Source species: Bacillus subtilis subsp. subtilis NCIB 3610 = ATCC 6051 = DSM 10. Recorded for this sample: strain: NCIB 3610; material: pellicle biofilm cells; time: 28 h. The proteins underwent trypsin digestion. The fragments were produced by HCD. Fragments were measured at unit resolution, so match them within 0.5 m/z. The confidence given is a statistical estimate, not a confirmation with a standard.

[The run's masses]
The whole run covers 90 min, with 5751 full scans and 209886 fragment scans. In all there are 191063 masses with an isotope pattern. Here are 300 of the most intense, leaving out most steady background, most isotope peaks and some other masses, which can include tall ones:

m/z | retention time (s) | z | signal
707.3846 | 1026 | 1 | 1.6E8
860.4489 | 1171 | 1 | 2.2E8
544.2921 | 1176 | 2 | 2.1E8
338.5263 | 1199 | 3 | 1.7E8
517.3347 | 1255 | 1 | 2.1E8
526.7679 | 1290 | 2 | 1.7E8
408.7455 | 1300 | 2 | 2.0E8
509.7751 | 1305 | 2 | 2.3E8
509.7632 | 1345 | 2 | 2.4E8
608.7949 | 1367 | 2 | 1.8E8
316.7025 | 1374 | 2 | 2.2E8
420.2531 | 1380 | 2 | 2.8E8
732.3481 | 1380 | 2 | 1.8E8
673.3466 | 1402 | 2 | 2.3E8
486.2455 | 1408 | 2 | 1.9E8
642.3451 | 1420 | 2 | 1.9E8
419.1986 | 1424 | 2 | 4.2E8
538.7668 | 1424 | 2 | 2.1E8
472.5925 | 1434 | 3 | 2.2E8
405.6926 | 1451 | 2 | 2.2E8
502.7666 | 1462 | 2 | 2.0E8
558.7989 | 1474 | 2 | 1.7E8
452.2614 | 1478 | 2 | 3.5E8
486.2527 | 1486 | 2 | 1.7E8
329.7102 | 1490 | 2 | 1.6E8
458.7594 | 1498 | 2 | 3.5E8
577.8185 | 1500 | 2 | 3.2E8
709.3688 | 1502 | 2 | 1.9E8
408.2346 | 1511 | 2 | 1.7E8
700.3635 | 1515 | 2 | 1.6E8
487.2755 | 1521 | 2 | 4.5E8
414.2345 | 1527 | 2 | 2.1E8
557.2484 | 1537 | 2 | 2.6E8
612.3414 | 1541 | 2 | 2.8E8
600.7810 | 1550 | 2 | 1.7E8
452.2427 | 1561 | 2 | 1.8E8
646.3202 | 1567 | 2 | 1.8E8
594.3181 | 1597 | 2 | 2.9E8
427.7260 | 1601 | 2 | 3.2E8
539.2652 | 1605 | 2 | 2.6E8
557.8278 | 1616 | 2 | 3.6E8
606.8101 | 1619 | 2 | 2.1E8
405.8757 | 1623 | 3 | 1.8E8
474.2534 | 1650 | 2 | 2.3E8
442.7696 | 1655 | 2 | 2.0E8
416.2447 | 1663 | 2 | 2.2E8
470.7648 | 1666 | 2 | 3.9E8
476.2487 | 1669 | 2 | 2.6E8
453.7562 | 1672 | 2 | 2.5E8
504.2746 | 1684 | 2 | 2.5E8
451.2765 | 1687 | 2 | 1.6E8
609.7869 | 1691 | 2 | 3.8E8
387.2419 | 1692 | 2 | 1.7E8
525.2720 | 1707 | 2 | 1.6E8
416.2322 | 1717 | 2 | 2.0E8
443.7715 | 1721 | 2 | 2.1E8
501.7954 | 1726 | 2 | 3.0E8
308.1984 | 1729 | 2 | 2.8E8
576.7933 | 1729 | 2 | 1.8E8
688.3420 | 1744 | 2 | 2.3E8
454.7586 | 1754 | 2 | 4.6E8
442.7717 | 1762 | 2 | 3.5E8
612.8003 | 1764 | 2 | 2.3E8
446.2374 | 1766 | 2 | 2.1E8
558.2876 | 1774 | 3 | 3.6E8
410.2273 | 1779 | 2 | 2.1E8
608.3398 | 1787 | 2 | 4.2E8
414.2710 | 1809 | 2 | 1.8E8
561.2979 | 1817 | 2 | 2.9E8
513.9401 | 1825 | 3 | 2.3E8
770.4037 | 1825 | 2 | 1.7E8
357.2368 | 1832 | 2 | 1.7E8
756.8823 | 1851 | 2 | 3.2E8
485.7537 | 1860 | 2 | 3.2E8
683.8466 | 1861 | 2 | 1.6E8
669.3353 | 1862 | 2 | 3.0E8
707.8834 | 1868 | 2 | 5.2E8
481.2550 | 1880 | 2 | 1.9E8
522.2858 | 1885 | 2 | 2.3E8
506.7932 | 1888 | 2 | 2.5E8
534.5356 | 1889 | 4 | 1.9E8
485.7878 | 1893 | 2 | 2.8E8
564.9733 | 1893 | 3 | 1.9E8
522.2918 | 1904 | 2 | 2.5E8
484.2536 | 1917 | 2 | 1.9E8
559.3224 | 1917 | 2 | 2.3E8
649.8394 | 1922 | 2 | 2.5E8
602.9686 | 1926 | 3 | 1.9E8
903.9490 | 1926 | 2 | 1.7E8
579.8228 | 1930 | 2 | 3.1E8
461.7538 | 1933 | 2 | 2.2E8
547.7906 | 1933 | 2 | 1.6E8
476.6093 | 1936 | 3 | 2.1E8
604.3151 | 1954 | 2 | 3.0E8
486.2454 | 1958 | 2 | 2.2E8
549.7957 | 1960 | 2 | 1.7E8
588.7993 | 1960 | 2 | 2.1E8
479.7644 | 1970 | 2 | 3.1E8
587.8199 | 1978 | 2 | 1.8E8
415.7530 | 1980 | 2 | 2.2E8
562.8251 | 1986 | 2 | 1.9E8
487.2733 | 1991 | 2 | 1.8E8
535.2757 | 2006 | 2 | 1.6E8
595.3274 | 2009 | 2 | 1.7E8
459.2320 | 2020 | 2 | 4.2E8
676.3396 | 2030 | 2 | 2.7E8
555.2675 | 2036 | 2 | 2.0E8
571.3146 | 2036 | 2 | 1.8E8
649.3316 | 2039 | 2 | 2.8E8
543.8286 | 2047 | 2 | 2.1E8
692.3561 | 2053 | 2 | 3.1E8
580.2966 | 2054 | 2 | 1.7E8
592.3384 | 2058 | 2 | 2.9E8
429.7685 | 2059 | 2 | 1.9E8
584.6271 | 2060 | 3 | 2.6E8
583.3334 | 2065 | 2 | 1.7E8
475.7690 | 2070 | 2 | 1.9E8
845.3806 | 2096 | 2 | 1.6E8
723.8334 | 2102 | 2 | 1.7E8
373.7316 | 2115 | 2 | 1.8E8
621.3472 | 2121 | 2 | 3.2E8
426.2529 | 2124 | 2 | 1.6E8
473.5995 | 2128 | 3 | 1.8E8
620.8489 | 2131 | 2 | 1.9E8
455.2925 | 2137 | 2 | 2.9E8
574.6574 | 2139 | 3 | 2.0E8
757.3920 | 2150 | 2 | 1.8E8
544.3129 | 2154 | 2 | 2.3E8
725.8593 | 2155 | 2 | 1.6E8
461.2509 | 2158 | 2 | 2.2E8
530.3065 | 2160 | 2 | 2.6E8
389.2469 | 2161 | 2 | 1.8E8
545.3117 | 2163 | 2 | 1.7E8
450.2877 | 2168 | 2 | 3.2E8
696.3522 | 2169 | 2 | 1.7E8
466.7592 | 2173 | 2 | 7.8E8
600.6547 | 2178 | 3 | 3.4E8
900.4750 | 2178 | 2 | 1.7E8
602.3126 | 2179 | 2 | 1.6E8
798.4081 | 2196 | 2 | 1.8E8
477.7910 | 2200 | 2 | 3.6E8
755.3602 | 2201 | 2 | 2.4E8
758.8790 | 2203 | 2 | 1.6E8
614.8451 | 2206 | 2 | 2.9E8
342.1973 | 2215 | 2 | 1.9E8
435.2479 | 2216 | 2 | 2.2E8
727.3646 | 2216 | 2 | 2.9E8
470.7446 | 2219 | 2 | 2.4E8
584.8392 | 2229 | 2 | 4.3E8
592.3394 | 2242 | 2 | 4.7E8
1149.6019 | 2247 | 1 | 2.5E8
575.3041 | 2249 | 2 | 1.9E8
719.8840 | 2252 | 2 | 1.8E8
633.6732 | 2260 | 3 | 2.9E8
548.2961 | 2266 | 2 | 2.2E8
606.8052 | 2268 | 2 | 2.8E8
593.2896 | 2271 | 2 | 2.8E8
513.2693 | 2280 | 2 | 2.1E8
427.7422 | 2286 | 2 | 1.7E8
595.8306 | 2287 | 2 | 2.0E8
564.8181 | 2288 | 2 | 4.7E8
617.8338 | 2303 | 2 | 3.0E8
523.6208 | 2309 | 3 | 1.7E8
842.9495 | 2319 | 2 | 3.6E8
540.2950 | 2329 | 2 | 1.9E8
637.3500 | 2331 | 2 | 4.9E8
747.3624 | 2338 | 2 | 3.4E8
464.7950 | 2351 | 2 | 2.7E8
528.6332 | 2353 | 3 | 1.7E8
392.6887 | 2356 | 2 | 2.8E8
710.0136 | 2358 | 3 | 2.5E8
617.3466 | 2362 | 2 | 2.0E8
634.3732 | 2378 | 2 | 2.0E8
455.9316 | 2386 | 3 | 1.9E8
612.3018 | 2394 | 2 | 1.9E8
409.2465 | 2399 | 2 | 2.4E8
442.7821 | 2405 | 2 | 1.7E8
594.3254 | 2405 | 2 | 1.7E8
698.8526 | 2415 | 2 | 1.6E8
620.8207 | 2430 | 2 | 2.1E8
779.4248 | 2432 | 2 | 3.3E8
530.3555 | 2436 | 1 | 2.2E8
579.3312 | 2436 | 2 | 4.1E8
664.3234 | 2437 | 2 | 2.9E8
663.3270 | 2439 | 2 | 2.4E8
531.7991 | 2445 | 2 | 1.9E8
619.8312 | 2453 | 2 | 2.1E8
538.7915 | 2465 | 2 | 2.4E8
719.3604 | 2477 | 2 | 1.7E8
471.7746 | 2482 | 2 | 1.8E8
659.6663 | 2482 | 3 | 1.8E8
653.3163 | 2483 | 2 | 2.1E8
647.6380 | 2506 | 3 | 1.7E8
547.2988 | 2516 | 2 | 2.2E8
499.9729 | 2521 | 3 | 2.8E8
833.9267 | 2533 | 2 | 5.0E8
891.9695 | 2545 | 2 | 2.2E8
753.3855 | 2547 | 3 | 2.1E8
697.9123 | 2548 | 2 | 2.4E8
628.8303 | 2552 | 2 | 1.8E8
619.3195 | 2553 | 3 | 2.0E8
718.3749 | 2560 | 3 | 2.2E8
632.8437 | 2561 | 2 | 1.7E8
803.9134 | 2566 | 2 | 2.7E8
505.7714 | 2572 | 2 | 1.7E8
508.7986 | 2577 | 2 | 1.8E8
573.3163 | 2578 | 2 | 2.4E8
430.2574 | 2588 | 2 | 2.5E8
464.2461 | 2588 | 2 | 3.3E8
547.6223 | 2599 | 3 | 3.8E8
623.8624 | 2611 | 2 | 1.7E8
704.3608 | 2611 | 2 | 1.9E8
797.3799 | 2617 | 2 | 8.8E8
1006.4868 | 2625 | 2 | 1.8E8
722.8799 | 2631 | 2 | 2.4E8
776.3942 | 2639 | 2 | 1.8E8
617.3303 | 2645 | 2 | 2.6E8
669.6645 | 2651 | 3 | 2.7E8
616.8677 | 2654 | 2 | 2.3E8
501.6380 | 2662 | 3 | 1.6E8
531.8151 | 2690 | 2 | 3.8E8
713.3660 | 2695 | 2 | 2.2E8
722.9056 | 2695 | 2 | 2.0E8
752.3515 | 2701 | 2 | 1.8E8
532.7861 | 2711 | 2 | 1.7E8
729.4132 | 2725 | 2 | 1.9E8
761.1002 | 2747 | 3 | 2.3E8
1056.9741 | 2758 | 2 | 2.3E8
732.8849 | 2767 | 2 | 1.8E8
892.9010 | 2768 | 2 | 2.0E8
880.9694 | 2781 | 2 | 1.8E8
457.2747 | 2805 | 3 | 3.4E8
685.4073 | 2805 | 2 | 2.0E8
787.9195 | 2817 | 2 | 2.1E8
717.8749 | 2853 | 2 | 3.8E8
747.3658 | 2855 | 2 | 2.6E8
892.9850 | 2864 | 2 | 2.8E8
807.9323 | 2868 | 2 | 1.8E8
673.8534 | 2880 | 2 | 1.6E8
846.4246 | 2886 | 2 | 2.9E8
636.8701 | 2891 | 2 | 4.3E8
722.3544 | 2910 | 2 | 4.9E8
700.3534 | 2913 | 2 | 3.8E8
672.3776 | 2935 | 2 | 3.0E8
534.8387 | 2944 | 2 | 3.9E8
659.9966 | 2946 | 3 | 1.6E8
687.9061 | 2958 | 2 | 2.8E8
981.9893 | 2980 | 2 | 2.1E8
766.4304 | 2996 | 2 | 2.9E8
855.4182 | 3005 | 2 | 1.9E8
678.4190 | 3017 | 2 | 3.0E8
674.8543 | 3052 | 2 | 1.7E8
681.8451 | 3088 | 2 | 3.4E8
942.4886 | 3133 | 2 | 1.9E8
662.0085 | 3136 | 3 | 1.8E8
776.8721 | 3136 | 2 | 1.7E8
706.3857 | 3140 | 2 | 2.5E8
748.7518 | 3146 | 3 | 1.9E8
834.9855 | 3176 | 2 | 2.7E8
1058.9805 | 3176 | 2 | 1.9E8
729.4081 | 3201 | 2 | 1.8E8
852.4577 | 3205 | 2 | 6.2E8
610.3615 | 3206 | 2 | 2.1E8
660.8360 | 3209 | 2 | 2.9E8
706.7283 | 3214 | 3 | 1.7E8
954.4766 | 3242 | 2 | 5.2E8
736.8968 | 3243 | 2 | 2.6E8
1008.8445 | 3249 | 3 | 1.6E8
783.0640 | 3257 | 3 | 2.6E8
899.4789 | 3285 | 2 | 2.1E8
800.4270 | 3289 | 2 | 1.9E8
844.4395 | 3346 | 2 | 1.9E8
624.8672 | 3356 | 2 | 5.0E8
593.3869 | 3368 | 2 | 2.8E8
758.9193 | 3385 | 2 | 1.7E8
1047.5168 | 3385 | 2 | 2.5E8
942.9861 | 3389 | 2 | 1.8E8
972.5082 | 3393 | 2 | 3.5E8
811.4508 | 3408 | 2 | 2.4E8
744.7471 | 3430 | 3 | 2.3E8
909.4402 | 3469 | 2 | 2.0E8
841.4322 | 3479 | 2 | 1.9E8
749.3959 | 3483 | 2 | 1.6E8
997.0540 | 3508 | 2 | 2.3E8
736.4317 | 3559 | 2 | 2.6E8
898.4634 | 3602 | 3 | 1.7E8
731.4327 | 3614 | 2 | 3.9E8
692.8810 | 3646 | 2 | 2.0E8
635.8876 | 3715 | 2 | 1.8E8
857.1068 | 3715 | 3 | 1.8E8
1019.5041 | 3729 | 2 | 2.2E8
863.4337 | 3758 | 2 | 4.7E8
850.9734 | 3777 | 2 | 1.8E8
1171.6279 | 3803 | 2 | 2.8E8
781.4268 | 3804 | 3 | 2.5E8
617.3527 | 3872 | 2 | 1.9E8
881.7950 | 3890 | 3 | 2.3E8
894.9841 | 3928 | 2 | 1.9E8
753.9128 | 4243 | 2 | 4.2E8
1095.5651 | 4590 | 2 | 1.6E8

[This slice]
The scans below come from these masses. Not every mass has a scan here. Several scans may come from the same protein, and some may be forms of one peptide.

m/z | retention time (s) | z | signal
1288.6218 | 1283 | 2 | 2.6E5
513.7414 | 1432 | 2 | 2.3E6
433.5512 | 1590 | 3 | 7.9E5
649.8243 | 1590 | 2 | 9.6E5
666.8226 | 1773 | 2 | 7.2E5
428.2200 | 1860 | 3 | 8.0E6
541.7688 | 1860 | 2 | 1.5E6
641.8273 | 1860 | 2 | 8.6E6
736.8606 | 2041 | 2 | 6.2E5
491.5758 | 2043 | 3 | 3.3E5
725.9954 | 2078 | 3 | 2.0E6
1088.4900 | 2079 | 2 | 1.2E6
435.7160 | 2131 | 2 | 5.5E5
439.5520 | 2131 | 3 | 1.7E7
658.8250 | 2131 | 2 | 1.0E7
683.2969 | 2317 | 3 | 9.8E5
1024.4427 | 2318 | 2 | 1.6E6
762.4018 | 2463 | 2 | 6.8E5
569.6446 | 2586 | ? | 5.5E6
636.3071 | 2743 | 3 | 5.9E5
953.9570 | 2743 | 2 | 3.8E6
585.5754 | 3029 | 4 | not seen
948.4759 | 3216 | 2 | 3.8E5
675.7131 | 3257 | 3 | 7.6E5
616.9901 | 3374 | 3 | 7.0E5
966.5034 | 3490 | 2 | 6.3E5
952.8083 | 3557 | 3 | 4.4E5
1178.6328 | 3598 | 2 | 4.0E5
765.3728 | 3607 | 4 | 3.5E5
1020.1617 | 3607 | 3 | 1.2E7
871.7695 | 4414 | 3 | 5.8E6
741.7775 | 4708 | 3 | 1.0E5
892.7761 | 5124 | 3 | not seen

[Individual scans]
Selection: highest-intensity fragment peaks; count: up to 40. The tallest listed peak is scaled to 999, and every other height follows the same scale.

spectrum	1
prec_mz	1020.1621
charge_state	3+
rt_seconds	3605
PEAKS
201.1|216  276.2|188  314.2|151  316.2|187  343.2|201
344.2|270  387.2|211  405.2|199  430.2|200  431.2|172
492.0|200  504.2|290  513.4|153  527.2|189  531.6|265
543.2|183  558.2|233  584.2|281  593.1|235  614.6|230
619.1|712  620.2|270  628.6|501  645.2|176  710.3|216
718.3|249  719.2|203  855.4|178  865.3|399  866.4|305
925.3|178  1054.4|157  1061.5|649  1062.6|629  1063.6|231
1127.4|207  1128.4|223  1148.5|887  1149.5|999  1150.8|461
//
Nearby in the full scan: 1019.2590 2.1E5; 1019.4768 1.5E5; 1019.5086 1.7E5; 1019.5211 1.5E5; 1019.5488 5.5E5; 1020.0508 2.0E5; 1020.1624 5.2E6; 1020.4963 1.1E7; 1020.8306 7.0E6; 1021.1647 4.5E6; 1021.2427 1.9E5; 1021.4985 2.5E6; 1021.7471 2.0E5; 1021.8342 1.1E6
Leading candidate: SDPTDGHGGFGVGALSLDNISPVFVDVEEK [90%]
Source protein: Uncharacterized protein YwhD (ywhD, P70996)
Fragment ions:
y2+ 276.2
y3+ 405.2
y4+ 504.2
y5+ 619.1
y6+ 718.3
y7+ 865.3
y9+ 1061.5
y10+ 1148.5
b4++ 201.1
b7+ 710.3
b12+ 1127.4
b14++ 628.6
y3-H2O+ 387.2
y5+ isotope 620.2

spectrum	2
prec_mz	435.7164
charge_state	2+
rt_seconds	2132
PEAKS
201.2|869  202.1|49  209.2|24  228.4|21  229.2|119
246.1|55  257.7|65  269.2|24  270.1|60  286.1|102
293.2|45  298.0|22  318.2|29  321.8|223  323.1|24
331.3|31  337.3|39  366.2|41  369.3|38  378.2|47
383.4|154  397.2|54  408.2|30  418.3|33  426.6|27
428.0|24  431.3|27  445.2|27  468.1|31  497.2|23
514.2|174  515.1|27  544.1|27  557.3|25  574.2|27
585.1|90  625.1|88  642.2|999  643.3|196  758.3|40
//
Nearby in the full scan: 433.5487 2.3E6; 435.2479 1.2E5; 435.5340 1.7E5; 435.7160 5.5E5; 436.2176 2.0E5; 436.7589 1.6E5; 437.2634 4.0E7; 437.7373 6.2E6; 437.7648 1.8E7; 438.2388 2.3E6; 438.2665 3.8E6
Leading candidate: DIGAMHAR [99%]
Source protein: Uncharacterized protein YwhD (ywhD, P70996)
Fragment ions:
y2+ 246.1
y3+ 383.4
y4+ 514.2
y5+ 585.1
y6+ 642.2
y6++ 321.8
b2+ 229.2
b3+ 286.1
b6+ 625.1
y3-NH3+ 366.2
y4-NH3+ 497.2
a2+ 201.2
y4+ isotope 515.1
y6+ isotope 643.3

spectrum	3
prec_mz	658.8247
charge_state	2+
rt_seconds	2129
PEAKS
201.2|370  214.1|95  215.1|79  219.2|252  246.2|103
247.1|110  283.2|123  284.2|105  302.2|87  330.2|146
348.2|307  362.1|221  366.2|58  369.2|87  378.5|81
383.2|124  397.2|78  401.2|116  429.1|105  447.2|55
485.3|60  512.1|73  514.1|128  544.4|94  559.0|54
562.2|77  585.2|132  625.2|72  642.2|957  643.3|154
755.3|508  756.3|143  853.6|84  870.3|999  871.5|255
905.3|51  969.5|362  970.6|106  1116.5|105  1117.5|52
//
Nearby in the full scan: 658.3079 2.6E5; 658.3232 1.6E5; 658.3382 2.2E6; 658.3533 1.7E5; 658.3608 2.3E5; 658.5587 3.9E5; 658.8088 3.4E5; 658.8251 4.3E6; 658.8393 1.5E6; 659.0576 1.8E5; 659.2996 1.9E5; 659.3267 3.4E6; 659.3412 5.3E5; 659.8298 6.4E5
Relative to scan 2, this peptide measures about 446.22 Da heavier. The two peak together, so the shorter may have broken off the longer in the ion source. The peaks in common include that scan's y2+, y3+, y4+, y5+ and y6+.
Leading candidate: EAFVDIGAMHAR [99%]
Source protein: Uncharacterized protein YwhD (ywhD, P70996)
Fragment ions:
y2+ 246.2
y3+ 383.2
y4+ 514.1
y5+ 585.2
y6+ 642.2
y7+ 755.3
y8+ 870.3
y9+ 969.5
y9++ 485.3
y10+ 1116.5
y10++ 559.0
b2+ 201.2
b3+ 348.2
b4+ 447.2
b5+ 562.2
y3-NH3+ 366.2
y6-NH3+ 625.2
b3-H2O+ 330.2
b4-H2O+ 429.1
y6+ isotope 643.3
y7+ isotope 756.3
y8+ isotope 871.5
y9+ isotope 970.6
y10+ isotope 1117.5

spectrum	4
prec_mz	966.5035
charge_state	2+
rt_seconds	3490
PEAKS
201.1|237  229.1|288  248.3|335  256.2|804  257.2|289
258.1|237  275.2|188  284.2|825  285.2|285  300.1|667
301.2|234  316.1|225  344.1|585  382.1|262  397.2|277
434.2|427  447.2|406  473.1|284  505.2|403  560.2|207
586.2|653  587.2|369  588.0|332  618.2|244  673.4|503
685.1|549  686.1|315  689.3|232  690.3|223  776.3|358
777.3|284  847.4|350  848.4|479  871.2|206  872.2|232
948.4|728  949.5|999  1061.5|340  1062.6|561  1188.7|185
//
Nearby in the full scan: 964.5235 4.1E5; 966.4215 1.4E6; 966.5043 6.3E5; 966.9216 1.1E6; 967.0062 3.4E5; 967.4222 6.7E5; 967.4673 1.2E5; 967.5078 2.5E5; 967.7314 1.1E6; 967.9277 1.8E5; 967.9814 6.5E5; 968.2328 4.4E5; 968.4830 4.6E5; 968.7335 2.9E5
Leading candidate: DLAFILADSGLTEPVDQK [90%]
Source protein: Cytochrome c biogenesis protein ResB (resB, P35161)
Fragment ions:
y2+ 275.2
y5+ 586.2
y11+ 1188.7
b2+ 229.1
b3+ 300.1
b4+ 447.2
b5+ 560.2
b6+ 673.4
a2+ 201.1

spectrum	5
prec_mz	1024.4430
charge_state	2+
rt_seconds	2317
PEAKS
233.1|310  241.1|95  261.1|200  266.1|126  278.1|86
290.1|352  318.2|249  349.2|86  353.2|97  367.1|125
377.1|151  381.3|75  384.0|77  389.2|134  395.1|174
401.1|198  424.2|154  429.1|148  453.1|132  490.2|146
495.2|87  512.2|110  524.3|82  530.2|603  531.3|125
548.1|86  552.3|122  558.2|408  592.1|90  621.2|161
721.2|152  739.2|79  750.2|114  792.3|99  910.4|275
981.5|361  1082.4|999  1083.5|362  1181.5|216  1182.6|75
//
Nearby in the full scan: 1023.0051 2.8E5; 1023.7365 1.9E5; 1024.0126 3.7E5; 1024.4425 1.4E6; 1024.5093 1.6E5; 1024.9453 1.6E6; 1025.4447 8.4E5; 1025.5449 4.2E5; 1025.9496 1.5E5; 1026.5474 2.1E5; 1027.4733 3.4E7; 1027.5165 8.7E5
Leading candidate: EEGPYYAGVTAC[Carbamidomethyl]EMTVDR [99%]
Source protein: Uncharacterized protein YwhD (ywhD, P70996)
Fragment ions:
y2+ 290.1
y3+ 389.2
y4+ 490.2
y5+ 621.2
y6+ 750.2
y7+ 910.4
y8+ 981.5
y9+ 1082.4
y10+ 1181.5
b6+ 739.2
b2-H2O+ 241.1
b4-H2O+ 395.1
b5-H2O+ 558.2
b6-H2O+ 721.2
b7-H2O+ 792.3
y9+ isotope 1083.5
y10+ isotope 1182.6

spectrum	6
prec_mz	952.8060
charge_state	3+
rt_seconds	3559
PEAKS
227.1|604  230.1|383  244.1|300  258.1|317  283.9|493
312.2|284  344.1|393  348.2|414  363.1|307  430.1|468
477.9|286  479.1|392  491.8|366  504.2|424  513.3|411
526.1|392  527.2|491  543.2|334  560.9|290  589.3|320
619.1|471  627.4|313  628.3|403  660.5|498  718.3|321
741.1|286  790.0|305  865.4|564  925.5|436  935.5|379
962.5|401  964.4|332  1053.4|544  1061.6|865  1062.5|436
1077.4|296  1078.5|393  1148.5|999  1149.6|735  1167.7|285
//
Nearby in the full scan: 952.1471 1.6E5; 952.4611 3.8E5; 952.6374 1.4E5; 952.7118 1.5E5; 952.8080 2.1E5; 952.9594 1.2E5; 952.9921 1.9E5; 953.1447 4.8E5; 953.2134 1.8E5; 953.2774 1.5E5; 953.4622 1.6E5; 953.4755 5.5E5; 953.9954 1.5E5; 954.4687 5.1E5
Against scan 1, the neutral mass is about 202.07 Da lighter. The peaks in common include that scan's y4+, y5+, y6+, y7+, y9+ and y10+. Moved by the same mass, divided by the ion's charge: that scan's b12+ to 925.5 (b10+ here), b14++ to 527.2 (b12++ here).
Leading candidate: PTDGHGGFGVGALSLDNISPVFVDVEEK [90%]
Source protein: Uncharacterized protein YwhD (ywhD, P70996)
Fragment ions:
y4+ 504.2
y5+ 619.1
y6+ 718.3
y7+ 865.4
y8+ 964.4
y9+ 1061.6
y10+ 1148.5
b10+ 925.5
b11++ 491.8
b12+ 1053.4
b12++ 527.2
b14++ 627.4
b16++ 741.1
y9+ isotope 1062.5
y10+ isotope 1149.6

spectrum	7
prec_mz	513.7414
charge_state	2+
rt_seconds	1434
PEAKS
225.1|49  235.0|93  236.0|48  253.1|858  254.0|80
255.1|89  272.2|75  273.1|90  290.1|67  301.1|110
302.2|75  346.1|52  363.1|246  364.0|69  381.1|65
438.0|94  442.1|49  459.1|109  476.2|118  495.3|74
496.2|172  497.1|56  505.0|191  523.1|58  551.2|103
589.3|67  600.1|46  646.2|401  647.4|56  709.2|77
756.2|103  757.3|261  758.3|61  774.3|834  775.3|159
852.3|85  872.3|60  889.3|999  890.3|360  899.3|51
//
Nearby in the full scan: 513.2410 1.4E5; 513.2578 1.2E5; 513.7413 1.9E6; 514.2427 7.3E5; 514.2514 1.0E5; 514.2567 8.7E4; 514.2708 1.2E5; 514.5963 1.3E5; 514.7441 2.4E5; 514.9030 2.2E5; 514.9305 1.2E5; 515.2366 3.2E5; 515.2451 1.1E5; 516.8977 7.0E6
Leading candidate: HDQGLWDR [99%]
Source protein: Uncharacterized protein YwhD (ywhD, P70996)
Fragment ions:
y2+ 290.1
y3+ 476.2
y4+ 589.3
y5+ 646.2
y6+ 774.3
y7+ 889.3
b2+ 253.1
b3+ 381.1
b4+ 438.0
b5+ 551.2
b7+ 852.3
y2-H2O+ 272.2
y2-NH3+ 273.1
y3-NH3+ 459.1
y6-H2O+ 756.2
y6-NH3+ 757.3
y7-NH3+ 872.3
b2-H2O+ 235.0
b3-H2O+ 363.1
a2+ 225.1
a5+ 523.1
a6+ 709.2
parent-H2O++ 505.0
y5+ isotope 647.4
y6-NH3+ isotope 758.3
y6+ isotope 775.3
y7+ isotope 890.3

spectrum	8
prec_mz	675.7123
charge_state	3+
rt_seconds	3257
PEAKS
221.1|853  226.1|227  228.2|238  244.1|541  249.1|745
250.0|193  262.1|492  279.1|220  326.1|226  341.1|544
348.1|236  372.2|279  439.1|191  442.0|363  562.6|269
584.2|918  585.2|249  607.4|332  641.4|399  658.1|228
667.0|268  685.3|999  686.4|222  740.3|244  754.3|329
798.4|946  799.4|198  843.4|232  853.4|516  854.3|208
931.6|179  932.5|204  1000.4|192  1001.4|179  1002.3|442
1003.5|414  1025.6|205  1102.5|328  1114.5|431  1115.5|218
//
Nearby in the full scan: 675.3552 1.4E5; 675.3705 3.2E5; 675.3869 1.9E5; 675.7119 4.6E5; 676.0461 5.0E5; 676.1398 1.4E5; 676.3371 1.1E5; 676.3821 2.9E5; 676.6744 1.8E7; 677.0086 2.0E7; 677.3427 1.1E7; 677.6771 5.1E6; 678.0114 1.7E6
Leading candidate: IPNNPAFVFNIITPDKPK [99%]
Source protein: Cytochrome c biogenesis protein ResB (resB, P35161)
Fragment ions:
y2+ 244.1
y3+ 372.2
y5+ 584.2
y6+ 685.3
y7+ 798.4
y9+ 1025.6
b4+ 439.1
b7+ 754.3
b8+ 853.4
b9+ 1000.4
b10+ 1114.5
y2-H2O+ 226.1
y5+ isotope 585.2
y6+ isotope 686.4
y7+ isotope 799.4
b8+ isotope 854.3
b10+ isotope 1115.5

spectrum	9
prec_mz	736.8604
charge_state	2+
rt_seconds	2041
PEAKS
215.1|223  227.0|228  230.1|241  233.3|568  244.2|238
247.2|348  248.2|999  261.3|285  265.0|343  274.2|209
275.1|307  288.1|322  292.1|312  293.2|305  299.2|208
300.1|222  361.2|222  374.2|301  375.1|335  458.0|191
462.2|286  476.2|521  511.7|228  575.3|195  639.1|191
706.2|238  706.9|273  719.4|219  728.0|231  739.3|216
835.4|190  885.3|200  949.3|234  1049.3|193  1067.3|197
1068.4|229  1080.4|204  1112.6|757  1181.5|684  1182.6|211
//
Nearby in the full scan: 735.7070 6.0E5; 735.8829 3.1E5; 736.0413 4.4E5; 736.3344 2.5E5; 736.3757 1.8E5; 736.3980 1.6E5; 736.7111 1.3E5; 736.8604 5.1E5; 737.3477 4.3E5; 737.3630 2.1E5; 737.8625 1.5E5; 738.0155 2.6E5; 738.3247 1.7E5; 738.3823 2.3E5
Leading candidate: KYTMNEMVDITK [99%]
Source protein: Uncharacterized protein YpjQ (ypjQ, P54173)
Fragment ions:
y2+ 248.2
y3+ 361.2
y4+ 476.2
y5+ 575.3
y6+ 706.2
y7+ 835.4
y8+ 949.3
y9+ 1080.4
y10+ 1181.5
b2+ 292.1
b9+ 1112.6
y2-H2O+ 230.1
b2-H2O+ 274.2
b2-NH3+ 275.1
b3-H2O+ 375.1
a6+ 739.3
parent-H2O++ 728.0
y10+ isotope 1182.6

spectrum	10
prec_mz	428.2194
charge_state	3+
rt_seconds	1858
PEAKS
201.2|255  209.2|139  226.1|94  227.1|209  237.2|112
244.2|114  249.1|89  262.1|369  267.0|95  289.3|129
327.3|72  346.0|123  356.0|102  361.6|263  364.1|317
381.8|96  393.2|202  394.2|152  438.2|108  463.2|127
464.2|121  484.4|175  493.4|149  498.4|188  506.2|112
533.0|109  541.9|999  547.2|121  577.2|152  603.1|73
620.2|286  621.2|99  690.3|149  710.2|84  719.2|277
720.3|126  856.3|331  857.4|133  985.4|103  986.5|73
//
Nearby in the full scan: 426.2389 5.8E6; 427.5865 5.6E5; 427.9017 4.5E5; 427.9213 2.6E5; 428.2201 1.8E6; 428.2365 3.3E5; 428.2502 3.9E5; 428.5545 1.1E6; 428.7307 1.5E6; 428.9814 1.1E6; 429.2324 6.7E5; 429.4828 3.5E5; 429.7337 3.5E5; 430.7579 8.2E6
Leading candidate: SLPEHVNLMDK [99%]
Source protein: Uncharacterized protein YwhD (ywhD, P70996)
Fragment ions:
y2+ 262.1
y3+ 393.2
y4+ 506.2
y5+ 620.2
y6+ 719.2
y7+ 856.3
y8+ 985.4
y8++ 493.4
y9++ 541.9
y9+++ 361.6
b2+ 201.2
y5-NH3+ 603.1
y5+ isotope 621.2
y6+ isotope 720.3
y7+ isotope 857.4
y8+ isotope 986.5

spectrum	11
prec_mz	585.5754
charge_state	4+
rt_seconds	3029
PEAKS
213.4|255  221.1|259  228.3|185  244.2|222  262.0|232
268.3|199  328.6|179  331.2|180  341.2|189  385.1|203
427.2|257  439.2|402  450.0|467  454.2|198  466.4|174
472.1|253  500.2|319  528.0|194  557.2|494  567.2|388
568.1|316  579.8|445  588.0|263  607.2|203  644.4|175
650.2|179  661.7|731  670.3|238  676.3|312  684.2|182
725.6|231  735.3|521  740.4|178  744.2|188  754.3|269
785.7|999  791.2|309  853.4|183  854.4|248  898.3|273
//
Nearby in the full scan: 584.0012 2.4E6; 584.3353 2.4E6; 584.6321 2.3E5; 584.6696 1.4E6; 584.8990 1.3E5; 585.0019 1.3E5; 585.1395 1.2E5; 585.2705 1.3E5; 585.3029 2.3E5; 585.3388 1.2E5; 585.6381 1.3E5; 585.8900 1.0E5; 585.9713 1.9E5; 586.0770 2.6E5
Relative to scan 8, the neutral mass is about 314.16 Da heavier. Recurring here: that scan's b4+, b7+ and b8+. Moved by the same mass: that scan's y5+ to 898.3 (y8+ here).
Leading candidate: IPNNPAFVFNIITPDKPKGEK [90%]
Source protein: Cytochrome c biogenesis protein ResB (resB, P35161)
Fragment ions:
y8+ 898.3
y8++ 450.0
y9++ 500.2
y10++ 557.2
y12++ 670.3
y13++ 744.2
b4+ 439.2
b6+ 607.2
b7+ 754.3
b8+ 853.4

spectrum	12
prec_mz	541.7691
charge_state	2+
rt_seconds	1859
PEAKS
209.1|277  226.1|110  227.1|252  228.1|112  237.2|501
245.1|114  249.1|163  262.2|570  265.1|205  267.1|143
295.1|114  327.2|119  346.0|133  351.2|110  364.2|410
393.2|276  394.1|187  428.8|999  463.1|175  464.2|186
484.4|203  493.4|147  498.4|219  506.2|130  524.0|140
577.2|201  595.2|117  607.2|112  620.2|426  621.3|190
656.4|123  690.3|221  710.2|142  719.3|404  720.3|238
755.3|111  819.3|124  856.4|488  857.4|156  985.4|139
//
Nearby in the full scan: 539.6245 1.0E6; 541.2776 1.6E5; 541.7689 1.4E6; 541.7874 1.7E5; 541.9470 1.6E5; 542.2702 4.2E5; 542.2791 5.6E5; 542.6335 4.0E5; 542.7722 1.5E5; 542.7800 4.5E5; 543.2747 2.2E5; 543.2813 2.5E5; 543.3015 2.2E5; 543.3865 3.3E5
Against scan 10, this peptide measures about 200.11 Da lighter. The two peak together, so the shorter may have broken off the longer in the ion source. Recurring here: that scan's y2+, y3+, y4+, y5+, y6+, y7+, y8+ and y8++.
Leading candidate: PEHVNLMDK [99%]
Source protein: Uncharacterized protein YwhD (ywhD, P70996)
Fragment ions:
y2+ 262.2
y3+ 393.2
y4+ 506.2
y5+ 620.2
y6+ 719.3
y7+ 856.4
y7++ 428.8
y8+ 985.4
y8++ 493.4
b2+ 227.1
b3+ 364.2
b4+ 463.1
b5+ 577.2
b6+ 690.3
b2-H2O+ 209.1
b3-H2O+ 346.0
y5+ isotope 621.3
y6+ isotope 720.3
y7+ isotope 857.4

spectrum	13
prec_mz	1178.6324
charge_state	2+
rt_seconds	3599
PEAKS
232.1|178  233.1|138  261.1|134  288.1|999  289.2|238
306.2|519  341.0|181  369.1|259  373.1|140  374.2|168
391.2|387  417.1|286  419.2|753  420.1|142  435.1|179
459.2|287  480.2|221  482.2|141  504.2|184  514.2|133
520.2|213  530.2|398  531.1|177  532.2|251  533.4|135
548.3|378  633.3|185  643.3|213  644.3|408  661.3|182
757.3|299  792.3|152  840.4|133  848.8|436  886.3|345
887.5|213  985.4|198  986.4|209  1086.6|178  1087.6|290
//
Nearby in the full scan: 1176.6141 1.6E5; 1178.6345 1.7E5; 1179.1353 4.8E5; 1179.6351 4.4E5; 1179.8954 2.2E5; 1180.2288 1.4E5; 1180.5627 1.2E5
Leading candidate: no reliable match

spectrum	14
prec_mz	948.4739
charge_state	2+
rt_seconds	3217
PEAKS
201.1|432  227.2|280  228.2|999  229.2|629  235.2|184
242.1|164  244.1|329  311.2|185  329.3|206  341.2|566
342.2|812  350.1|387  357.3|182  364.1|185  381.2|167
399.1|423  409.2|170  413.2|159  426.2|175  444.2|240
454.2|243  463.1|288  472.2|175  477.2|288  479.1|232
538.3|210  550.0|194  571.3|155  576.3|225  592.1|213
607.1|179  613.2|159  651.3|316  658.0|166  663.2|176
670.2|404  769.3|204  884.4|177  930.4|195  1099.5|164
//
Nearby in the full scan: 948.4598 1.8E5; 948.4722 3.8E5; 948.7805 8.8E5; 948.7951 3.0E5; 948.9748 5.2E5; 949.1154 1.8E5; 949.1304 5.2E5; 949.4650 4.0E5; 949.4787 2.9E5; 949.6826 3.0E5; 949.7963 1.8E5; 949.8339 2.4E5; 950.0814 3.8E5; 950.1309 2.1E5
Leading candidate: INLLDPDSVYDLGNGYK [90%]
Source protein: Cytochrome c biogenesis protein ResB (resB, P35161)
Fragment ions:
y5+ 538.3
y6+ 651.3
b2+ 228.2
b3+ 341.2
b4+ 454.2
y3-NH3+ 350.1
y4-H2O+ 463.1
a4+ 426.2

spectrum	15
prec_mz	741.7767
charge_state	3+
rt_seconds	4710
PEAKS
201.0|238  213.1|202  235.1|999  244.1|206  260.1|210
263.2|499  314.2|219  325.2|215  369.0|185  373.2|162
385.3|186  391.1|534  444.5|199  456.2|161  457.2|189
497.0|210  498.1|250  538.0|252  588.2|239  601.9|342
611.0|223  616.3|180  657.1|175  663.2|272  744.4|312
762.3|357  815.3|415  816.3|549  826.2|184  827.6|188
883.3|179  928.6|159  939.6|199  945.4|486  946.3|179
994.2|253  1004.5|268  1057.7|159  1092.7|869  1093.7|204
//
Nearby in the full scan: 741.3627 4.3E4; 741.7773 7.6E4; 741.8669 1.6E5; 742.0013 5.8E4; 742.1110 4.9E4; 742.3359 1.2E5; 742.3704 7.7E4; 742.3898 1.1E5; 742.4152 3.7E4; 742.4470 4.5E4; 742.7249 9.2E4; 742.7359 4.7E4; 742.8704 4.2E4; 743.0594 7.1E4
Leading candidate: KPVPFQELLNEIASLLGVKK [90%]
Source protein: DNA-directed RNA polymerase subunit delta (rpoE, P12464)
Fragment ions:
y7+ 744.4
y8+ 815.3
y9+ 928.6
y10+ 1057.7
b3+ 325.2
b7+ 826.2

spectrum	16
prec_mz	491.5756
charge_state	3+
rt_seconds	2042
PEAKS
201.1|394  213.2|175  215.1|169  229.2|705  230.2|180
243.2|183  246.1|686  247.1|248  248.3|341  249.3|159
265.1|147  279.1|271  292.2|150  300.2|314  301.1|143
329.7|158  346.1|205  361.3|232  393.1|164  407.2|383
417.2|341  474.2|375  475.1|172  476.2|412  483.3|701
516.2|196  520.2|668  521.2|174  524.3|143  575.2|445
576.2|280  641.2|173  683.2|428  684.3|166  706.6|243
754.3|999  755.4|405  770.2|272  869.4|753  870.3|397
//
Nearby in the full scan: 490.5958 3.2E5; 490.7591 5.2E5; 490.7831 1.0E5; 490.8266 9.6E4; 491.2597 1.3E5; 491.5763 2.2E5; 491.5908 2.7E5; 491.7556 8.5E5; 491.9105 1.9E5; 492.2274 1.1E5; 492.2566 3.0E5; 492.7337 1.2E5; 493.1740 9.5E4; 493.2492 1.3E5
The same neutral mass as scan 9, in a different charge state and at about the same time. Recurring here: that scan's b2+, y2+, y3+, y4+, y5+ and y6+.
Leading candidate: KYTMNEMVDITK [99%]
Source protein: Uncharacterized protein YpjQ (ypjQ, P54173)
Fragment ions:
y2+ 248.3
y3+ 361.3
y4+ 476.2
y5+ 575.2
y6+ 706.6
b2+ 292.2
b3+ 393.1
b4+ 524.3

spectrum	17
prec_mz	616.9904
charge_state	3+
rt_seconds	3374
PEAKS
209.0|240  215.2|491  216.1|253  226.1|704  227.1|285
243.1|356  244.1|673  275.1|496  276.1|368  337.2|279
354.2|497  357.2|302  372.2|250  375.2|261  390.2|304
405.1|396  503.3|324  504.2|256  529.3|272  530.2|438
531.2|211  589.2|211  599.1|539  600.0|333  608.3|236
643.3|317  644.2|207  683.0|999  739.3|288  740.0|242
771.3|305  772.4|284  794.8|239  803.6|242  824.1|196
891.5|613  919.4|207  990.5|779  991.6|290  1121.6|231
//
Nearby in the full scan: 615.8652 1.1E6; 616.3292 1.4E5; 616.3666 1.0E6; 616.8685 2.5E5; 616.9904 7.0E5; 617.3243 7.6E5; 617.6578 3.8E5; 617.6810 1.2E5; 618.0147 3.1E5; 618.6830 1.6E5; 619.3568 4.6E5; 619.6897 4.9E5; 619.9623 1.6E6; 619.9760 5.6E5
Leading candidate: ENQLDQMVFQLIDKK [99%]
Source protein: Cytochrome c biogenesis protein ResB (resB, P35161)
Fragment ions:
y2+ 275.1
y3+ 390.2
y4+ 503.3
y7+ 891.5
y8+ 990.5
y9+ 1121.6
y11++ 683.0
y12++ 739.3
y13++ 803.6
b2+ 244.1
b10-H2O++ 608.3
y3-H2O+ or b3+ 372.2
y8+ isotope 991.6

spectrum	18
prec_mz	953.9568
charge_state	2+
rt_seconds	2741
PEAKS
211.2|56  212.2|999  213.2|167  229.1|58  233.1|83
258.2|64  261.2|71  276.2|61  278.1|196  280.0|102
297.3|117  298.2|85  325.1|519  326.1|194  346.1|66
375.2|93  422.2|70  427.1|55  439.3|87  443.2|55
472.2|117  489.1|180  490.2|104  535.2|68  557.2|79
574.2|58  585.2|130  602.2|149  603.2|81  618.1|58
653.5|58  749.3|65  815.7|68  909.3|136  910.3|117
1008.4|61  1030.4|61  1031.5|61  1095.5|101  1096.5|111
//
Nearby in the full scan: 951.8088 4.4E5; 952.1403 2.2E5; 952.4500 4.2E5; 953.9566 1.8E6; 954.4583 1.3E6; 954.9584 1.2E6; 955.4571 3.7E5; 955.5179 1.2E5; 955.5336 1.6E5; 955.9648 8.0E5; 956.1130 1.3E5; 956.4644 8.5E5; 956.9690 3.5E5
Leading candidate: YNPNLPLSVC[Carbamidomethyl]MENVEK [99%]
Source protein: Uncharacterized protein YpjQ (ypjQ, P54173)
Fragment ions:
y2+ 276.2
y5+ 618.1
y6+ 749.3
y7+ 909.3
y8+ 1008.4
y9+ 1095.5
y11++ 653.5
b2+ 278.1
b5+ 602.2
y2-H2O+ 258.2
b2-NH3+ 261.2
b5-NH3+ 585.2
a5+ 574.2
b3+ or y3+ 375.2
b4-NH3+ or y4-NH3+ 472.2
b4+ or y4+ 489.1

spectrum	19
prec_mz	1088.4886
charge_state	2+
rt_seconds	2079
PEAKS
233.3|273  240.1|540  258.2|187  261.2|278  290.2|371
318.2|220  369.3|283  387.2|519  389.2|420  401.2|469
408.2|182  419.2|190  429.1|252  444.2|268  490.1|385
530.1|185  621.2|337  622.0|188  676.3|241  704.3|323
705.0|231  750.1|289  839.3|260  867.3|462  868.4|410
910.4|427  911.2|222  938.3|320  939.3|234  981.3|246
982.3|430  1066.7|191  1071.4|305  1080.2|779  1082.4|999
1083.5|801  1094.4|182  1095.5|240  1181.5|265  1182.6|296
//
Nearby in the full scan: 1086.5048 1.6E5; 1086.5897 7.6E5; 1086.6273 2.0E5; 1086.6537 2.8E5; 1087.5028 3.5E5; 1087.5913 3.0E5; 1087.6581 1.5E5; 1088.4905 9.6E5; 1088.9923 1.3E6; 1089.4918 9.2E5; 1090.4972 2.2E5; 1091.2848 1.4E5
Against scan 5, the neutral mass is about 128.09 Da heavier. Recurring here: scan 5's y3+, y4+, y5+, y6+, y7+, y8+, y9+ and y10+. Shifted by that mass: that scan's b6+ to 867.3 (b7+ here).
Leading candidate: KEEGPYYAGVTAC[Carbamidomethyl]EMTVDR [99%]
Source protein: Uncharacterized protein YwhD (ywhD, P70996)
Fragment ions:
y2+ 290.2
y3+ 389.2
y4+ 490.1
y5+ 621.2
y6+ 750.1
y7+ 910.4
y8+ 981.3
y9+ 1082.4
y10+ 1181.5
b2+ 258.2
b3+ 387.2
b4+ 444.2
b6+ 704.3
b7+ 867.3
b8+ 938.3
b10+ 1094.4
b2-H2O+ 240.1
b3-H2O+ 369.3
a6+ 676.3
a7+ 839.3
y7+ isotope 911.2
b8+ isotope 939.3
y9+ isotope 1083.5

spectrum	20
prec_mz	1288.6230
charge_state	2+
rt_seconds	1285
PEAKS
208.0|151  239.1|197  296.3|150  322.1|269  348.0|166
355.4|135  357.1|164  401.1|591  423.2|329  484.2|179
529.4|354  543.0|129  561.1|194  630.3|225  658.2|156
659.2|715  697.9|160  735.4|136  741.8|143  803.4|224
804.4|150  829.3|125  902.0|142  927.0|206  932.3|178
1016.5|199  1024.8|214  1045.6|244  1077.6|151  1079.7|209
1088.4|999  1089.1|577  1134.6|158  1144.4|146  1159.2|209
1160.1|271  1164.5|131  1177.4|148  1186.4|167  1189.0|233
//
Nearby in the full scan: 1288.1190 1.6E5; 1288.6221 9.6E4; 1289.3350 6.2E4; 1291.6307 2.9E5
Leading candidate: IAHTHQDLQDEEKEQDEKPVVS at M+1 [80%]; alternatively none of these [20%]
Source protein: Uncharacterized protein YpjQ (ypjQ, P54173), if the peptide is right
Fragment ions:
y4+ 401.1
y5+ 529.4
y6+ 658.2
b3+ 322.1
b4+ 423.2
b7+ 803.4
b15++ 902.0
b18++ 1088.4
a9+ 1016.5
b7+ isotope 804.4

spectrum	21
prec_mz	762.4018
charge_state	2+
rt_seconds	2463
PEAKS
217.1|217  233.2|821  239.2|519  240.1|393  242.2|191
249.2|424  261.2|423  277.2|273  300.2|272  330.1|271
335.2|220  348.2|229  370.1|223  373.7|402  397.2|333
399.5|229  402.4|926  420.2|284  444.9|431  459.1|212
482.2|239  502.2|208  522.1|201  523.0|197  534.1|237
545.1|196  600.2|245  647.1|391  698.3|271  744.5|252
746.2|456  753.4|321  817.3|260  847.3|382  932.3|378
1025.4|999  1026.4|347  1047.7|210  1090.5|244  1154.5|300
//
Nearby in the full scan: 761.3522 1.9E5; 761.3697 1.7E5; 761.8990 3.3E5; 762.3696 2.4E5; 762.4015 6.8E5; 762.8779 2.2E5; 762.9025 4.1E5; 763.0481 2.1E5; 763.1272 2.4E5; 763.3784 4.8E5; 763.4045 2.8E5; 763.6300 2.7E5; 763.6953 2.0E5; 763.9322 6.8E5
Leading candidate: LFSETVTVLNGESK [99%]
Source protein: Cytochrome c biogenesis protein ResB (resB, P35161)
Fragment ions:
y4+ 420.2
y5+ 534.1
y6+ 647.1
y7+ 746.2
y7++ 373.7
y8+ 847.3
y10+ 1047.7
b2+ 261.2
b3+ 348.2
y2-NH3+ 217.1
b3-H2O+ 330.1
b4-H2O+ 459.1
a2+ 233.2
parent-H2O++ 753.4

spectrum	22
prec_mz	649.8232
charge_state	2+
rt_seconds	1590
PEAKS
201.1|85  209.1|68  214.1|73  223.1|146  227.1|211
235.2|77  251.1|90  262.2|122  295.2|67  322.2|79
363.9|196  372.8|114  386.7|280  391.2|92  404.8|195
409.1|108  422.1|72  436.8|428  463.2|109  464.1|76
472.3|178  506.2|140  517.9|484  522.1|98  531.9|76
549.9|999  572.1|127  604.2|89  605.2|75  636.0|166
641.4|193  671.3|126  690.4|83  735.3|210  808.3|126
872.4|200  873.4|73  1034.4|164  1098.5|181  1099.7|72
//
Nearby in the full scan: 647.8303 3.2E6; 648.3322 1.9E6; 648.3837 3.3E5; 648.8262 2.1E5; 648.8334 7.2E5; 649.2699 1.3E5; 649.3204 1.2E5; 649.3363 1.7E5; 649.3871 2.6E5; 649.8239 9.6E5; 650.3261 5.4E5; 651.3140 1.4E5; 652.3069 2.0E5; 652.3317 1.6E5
Against scan 10, this peptide measures about 16.00 Da heavier. The peaks in common include that scan's b2+ and y2+. Moved by the same mass, divided by the ion's charge: scan 10's y4+ to 522.1, y5+ to 636.0, y6+ to 735.3, y7+ to 872.4, y9++ to 549.9.
Leading candidate: SLPEHVNLM[Oxidation]DK [99%]
Source protein: Uncharacterized protein YwhD (ywhD, P70996)
Fragment ions:
y2+ 262.2
y4+ 522.1
y5+ 636.0
y6+ 735.3
y7+ 872.4
y7++ 436.8
y9+ 1098.5
y9++ 549.9
b2+ 201.1
y3-H2O+ 391.2
y3+ or b4-H2O+ 409.1
y9+ isotope 1099.7

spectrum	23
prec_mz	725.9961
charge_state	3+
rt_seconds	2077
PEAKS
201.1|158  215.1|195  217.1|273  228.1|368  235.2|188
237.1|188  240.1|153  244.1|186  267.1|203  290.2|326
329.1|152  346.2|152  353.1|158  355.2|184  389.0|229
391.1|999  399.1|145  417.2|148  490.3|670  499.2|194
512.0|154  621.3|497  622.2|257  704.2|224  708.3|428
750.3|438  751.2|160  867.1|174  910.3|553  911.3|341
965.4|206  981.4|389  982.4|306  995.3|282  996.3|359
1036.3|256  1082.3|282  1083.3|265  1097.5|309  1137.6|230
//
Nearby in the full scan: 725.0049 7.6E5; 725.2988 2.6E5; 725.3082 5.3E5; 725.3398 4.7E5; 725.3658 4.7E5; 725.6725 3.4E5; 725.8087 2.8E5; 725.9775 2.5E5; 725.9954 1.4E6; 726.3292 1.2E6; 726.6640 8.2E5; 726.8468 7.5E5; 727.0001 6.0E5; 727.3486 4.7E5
Same neutral mass as scan 19, at another charge and at about the same time. Shared peaks include that scan's y2+, y3+, y4+, y5+, y6+, y7+, y8+ and y9+.
Leading candidate: KEEGPYYAGVTAC[Carbamidomethyl]EMTVDR [99%]
Source protein: Uncharacterized protein YwhD (ywhD, P70996)
Fragment ions:
y2+ 290.2
y3+ 389.0
y4+ 490.3
y5+ 621.3
y6+ 750.3
y7+ 910.3
y8+ 981.4
y9+ 1082.3
y15++ 867.1
b6+ 704.2
b6++ 353.1
b9+ 995.3
b2-H2O+ 240.1
y5+ isotope 622.2
y6+ isotope 751.2
y7+ isotope 911.3
y8+ isotope 982.4

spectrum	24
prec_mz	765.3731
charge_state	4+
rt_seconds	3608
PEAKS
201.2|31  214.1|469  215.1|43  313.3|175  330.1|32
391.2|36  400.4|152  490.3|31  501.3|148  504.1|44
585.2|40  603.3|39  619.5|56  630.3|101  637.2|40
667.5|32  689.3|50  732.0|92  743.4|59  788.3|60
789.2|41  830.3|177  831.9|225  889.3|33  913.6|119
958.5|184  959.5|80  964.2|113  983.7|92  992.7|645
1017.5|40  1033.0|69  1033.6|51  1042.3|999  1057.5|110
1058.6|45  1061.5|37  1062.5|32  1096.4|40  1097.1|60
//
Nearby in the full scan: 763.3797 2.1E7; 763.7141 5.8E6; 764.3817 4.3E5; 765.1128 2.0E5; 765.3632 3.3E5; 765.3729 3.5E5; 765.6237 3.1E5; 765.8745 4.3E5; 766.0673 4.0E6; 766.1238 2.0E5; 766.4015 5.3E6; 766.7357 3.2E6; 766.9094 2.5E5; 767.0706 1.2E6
Against scan 6, this peptide measures about 202.07 Da heavier. The peaks in common include that scan's y4+, y8+ and y9+.
Leading candidate: SDPTDGHGGFGVGALSLDNISPVFVDVEEK [60%]; alternatively none of these [40%]
Source protein: Uncharacterized protein YwhD (ywhD, P70996), if the peptide is right
Fragment ions:
y4+ 504.1
y8+ 964.2
y9+ 1061.5

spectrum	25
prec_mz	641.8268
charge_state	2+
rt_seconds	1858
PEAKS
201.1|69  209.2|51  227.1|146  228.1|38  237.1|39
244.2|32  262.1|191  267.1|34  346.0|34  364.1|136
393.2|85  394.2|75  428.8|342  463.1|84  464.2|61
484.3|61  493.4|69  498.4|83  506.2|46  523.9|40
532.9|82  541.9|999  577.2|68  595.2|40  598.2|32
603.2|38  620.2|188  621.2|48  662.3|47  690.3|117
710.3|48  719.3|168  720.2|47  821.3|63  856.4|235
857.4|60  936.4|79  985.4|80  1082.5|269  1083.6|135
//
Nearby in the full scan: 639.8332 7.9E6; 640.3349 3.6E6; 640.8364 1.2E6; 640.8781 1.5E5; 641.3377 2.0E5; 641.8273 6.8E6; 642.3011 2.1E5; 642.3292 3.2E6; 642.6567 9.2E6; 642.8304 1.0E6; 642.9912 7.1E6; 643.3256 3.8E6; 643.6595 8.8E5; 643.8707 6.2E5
The same neutral mass as scan 10, in a different charge state and at about the same time. The peaks in common include that scan's y3+, y4+, y5+, y6+, y7+, y8+, y8++ and y9++.
Leading candidate: SLPEHVNLMDK [99%]
Source protein: Uncharacterized protein YwhD (ywhD, P70996)
Fragment ions:
y2+ 262.1
y3+ 393.2
y4+ 506.2
y5+ 620.2
y6+ 719.3
y7+ 856.4
y7++ 428.8
y8+ 985.4
y8++ 493.4
y9+ 1082.5
y9++ 541.9
y10++ 598.2
b2+ 201.1
y2-H2O+ 244.2
y5-NH3+ 603.2
y8-H2O++ 484.3
y9-H2O++ 532.9
y5+ isotope 621.2
y6+ isotope 720.2
y7+ isotope 857.4
y9+ isotope 1083.6

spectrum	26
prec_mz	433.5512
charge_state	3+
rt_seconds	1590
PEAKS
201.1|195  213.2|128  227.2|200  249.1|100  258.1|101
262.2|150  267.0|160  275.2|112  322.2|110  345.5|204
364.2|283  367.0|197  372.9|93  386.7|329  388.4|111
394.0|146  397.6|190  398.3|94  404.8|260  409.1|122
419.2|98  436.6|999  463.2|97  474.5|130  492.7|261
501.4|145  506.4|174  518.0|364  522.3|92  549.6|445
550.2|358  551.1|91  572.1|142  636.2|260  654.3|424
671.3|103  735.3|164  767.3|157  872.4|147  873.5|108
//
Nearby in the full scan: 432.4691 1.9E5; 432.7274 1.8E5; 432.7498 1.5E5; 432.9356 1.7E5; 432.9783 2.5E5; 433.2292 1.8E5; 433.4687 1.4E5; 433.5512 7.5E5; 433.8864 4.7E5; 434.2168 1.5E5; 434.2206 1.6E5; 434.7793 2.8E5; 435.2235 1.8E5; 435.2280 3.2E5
Same neutral mass as scan 22, at another charge and at about the same time. Shared peaks include scan 22's b2+, y4+, y5+, y6+, y7+, y7++ and y9++.
Leading candidate: SLPEHVNLM[Oxidation]DK [99%]
Source protein: Uncharacterized protein YwhD (ywhD, P70996)
Fragment ions:
y3+ 409.1
y4+ 522.3
y5+ 636.2
y6+ 735.3
y7+ 872.4
y7++ 436.6
y8++ 501.4
y9++ 549.6
b2+ 201.1

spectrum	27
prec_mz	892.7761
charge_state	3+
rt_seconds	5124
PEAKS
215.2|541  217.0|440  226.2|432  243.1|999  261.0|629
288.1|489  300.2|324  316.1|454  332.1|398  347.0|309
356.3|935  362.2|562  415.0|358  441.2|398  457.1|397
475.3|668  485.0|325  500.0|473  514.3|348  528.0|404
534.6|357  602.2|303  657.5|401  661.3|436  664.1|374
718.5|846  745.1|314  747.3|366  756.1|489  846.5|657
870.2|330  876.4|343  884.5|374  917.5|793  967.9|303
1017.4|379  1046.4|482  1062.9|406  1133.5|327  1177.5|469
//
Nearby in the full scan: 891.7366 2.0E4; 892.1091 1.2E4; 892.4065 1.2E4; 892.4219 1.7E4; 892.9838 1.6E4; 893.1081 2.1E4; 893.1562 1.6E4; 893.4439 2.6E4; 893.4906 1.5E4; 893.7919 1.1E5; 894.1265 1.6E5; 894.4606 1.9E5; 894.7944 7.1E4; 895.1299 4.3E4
Leading candidate: no peptide assigned

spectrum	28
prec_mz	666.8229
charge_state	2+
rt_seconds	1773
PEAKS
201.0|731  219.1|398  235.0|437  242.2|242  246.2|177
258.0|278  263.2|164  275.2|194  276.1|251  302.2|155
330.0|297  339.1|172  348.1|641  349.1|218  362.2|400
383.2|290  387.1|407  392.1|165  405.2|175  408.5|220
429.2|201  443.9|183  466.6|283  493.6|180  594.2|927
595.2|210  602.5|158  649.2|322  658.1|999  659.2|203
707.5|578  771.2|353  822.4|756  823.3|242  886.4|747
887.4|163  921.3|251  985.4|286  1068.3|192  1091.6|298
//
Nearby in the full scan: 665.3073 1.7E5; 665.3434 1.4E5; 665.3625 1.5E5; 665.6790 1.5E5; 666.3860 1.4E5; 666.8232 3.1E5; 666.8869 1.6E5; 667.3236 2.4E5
Against scan 3, this peptide measures about 16.00 Da heavier. Shared peaks include that scan's b2+, b3+, y2+ and y3+. Shifted by that mass: scan 3's y7+ to 771.2, y8+ to 886.4, y9+ to 985.4.
Leading candidate: EAFVDIGAM[Oxidation]HAR [99%]
Source protein: Uncharacterized protein YwhD (ywhD, P70996)
Fragment ions:
y2+ 246.2
y3+ 383.2
y7+ 771.2
y8+ 886.4
y8++ 443.9
y9+ 985.4
y11++ 602.5
b2+ 201.0
b3+ 348.1
b3-H2O+ 330.0
b4-H2O+ 429.2
y8+ isotope 887.4

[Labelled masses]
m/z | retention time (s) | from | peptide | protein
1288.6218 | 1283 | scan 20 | IAHTHQDLQDEEKEQDEKPVVS at M+1 (uncertain) | ypjQ, if the peptide is right
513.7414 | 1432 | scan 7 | HDQGLWDR | ywhD
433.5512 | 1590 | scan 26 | SLPEHVNLM[Oxidation]DK | ywhD
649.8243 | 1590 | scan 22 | SLPEHVNLM[Oxidation]DK | ywhD
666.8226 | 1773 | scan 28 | EAFVDIGAM[Oxidation]HAR | ywhD
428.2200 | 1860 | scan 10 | SLPEHVNLMDK | ywhD
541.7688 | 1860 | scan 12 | PEHVNLMDK | ywhD
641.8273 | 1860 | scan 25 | SLPEHVNLMDK | ywhD
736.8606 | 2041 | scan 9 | KYTMNEMVDITK | ypjQ
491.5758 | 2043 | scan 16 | KYTMNEMVDITK | ypjQ
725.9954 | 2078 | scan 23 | KEEGPYYAGVTAC[Carbamidomethyl]EMTVDR | ywhD
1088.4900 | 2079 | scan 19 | KEEGPYYAGVTAC[Carbamidomethyl]EMTVDR | ywhD
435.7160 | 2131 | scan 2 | DIGAMHAR | ywhD
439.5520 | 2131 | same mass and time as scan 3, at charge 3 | EAFVDIGAMHAR | ywhD
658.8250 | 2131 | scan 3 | EAFVDIGAMHAR | ywhD
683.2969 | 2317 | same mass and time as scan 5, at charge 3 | EEGPYYAGVTAC[Carbamidomethyl]EMTVDR | ywhD
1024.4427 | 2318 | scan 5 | EEGPYYAGVTAC[Carbamidomethyl]EMTVDR | ywhD
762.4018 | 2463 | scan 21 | LFSETVTVLNGESK | resB
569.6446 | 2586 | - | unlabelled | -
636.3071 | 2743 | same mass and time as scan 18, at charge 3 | YNPNLPLSVC[Carbamidomethyl]MENVEK | ypjQ
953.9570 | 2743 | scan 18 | YNPNLPLSVC[Carbamidomethyl]MENVEK | ypjQ
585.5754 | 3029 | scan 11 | IPNNPAFVFNIITPDKPKGEK | resB
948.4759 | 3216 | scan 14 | INLLDPDSVYDLGNGYK | resB
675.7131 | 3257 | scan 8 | IPNNPAFVFNIITPDKPK | resB
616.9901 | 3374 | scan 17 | ENQLDQMVFQLIDKK | resB
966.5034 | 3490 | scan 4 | DLAFILADSGLTEPVDQK | resB
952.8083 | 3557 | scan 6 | PTDGHGGFGVGALSLDNISPVFVDVEEK | ywhD
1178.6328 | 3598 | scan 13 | unlabelled | -
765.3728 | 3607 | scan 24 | SDPTDGHGGFGVGALSLDNISPVFVDVEEK (uncertain) | ywhD, if the peptide is right
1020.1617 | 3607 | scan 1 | SDPTDGHGGFGVGALSLDNISPVFVDVEEK | ywhD
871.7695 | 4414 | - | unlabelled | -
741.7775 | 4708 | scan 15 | KPVPFQELLNEIASLLGVKK | rpoE
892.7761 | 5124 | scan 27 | unlabelled | -

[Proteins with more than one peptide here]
- Scans 1, 2, 3, 5, 6, 7, 10, 12, 19, 22, 23, 25, 26 and 28: 9 peptides of Uncharacterized protein YwhD (ywhD, P70996). These scans cover residues 16-57, 89-107, 115-125 and 151-158 of its 172 residues. Scan 24 may belong here too.
- Scans 4, 8, 11, 14, 17 and 21: 6 peptides of Cytochrome c biogenesis protein ResB (resB, P35161). These scans cover residues 167-180, 344-358, 368-384, 408-428 and 518-535 of its 542 residues.
- Scans 9, 16 and 18: 2 peptides of Uncharacterized protein YpjQ (ypjQ, P54173). These scans cover residues 3-14 and 38-53 of its 177 residues. Scan 20 may belong here too.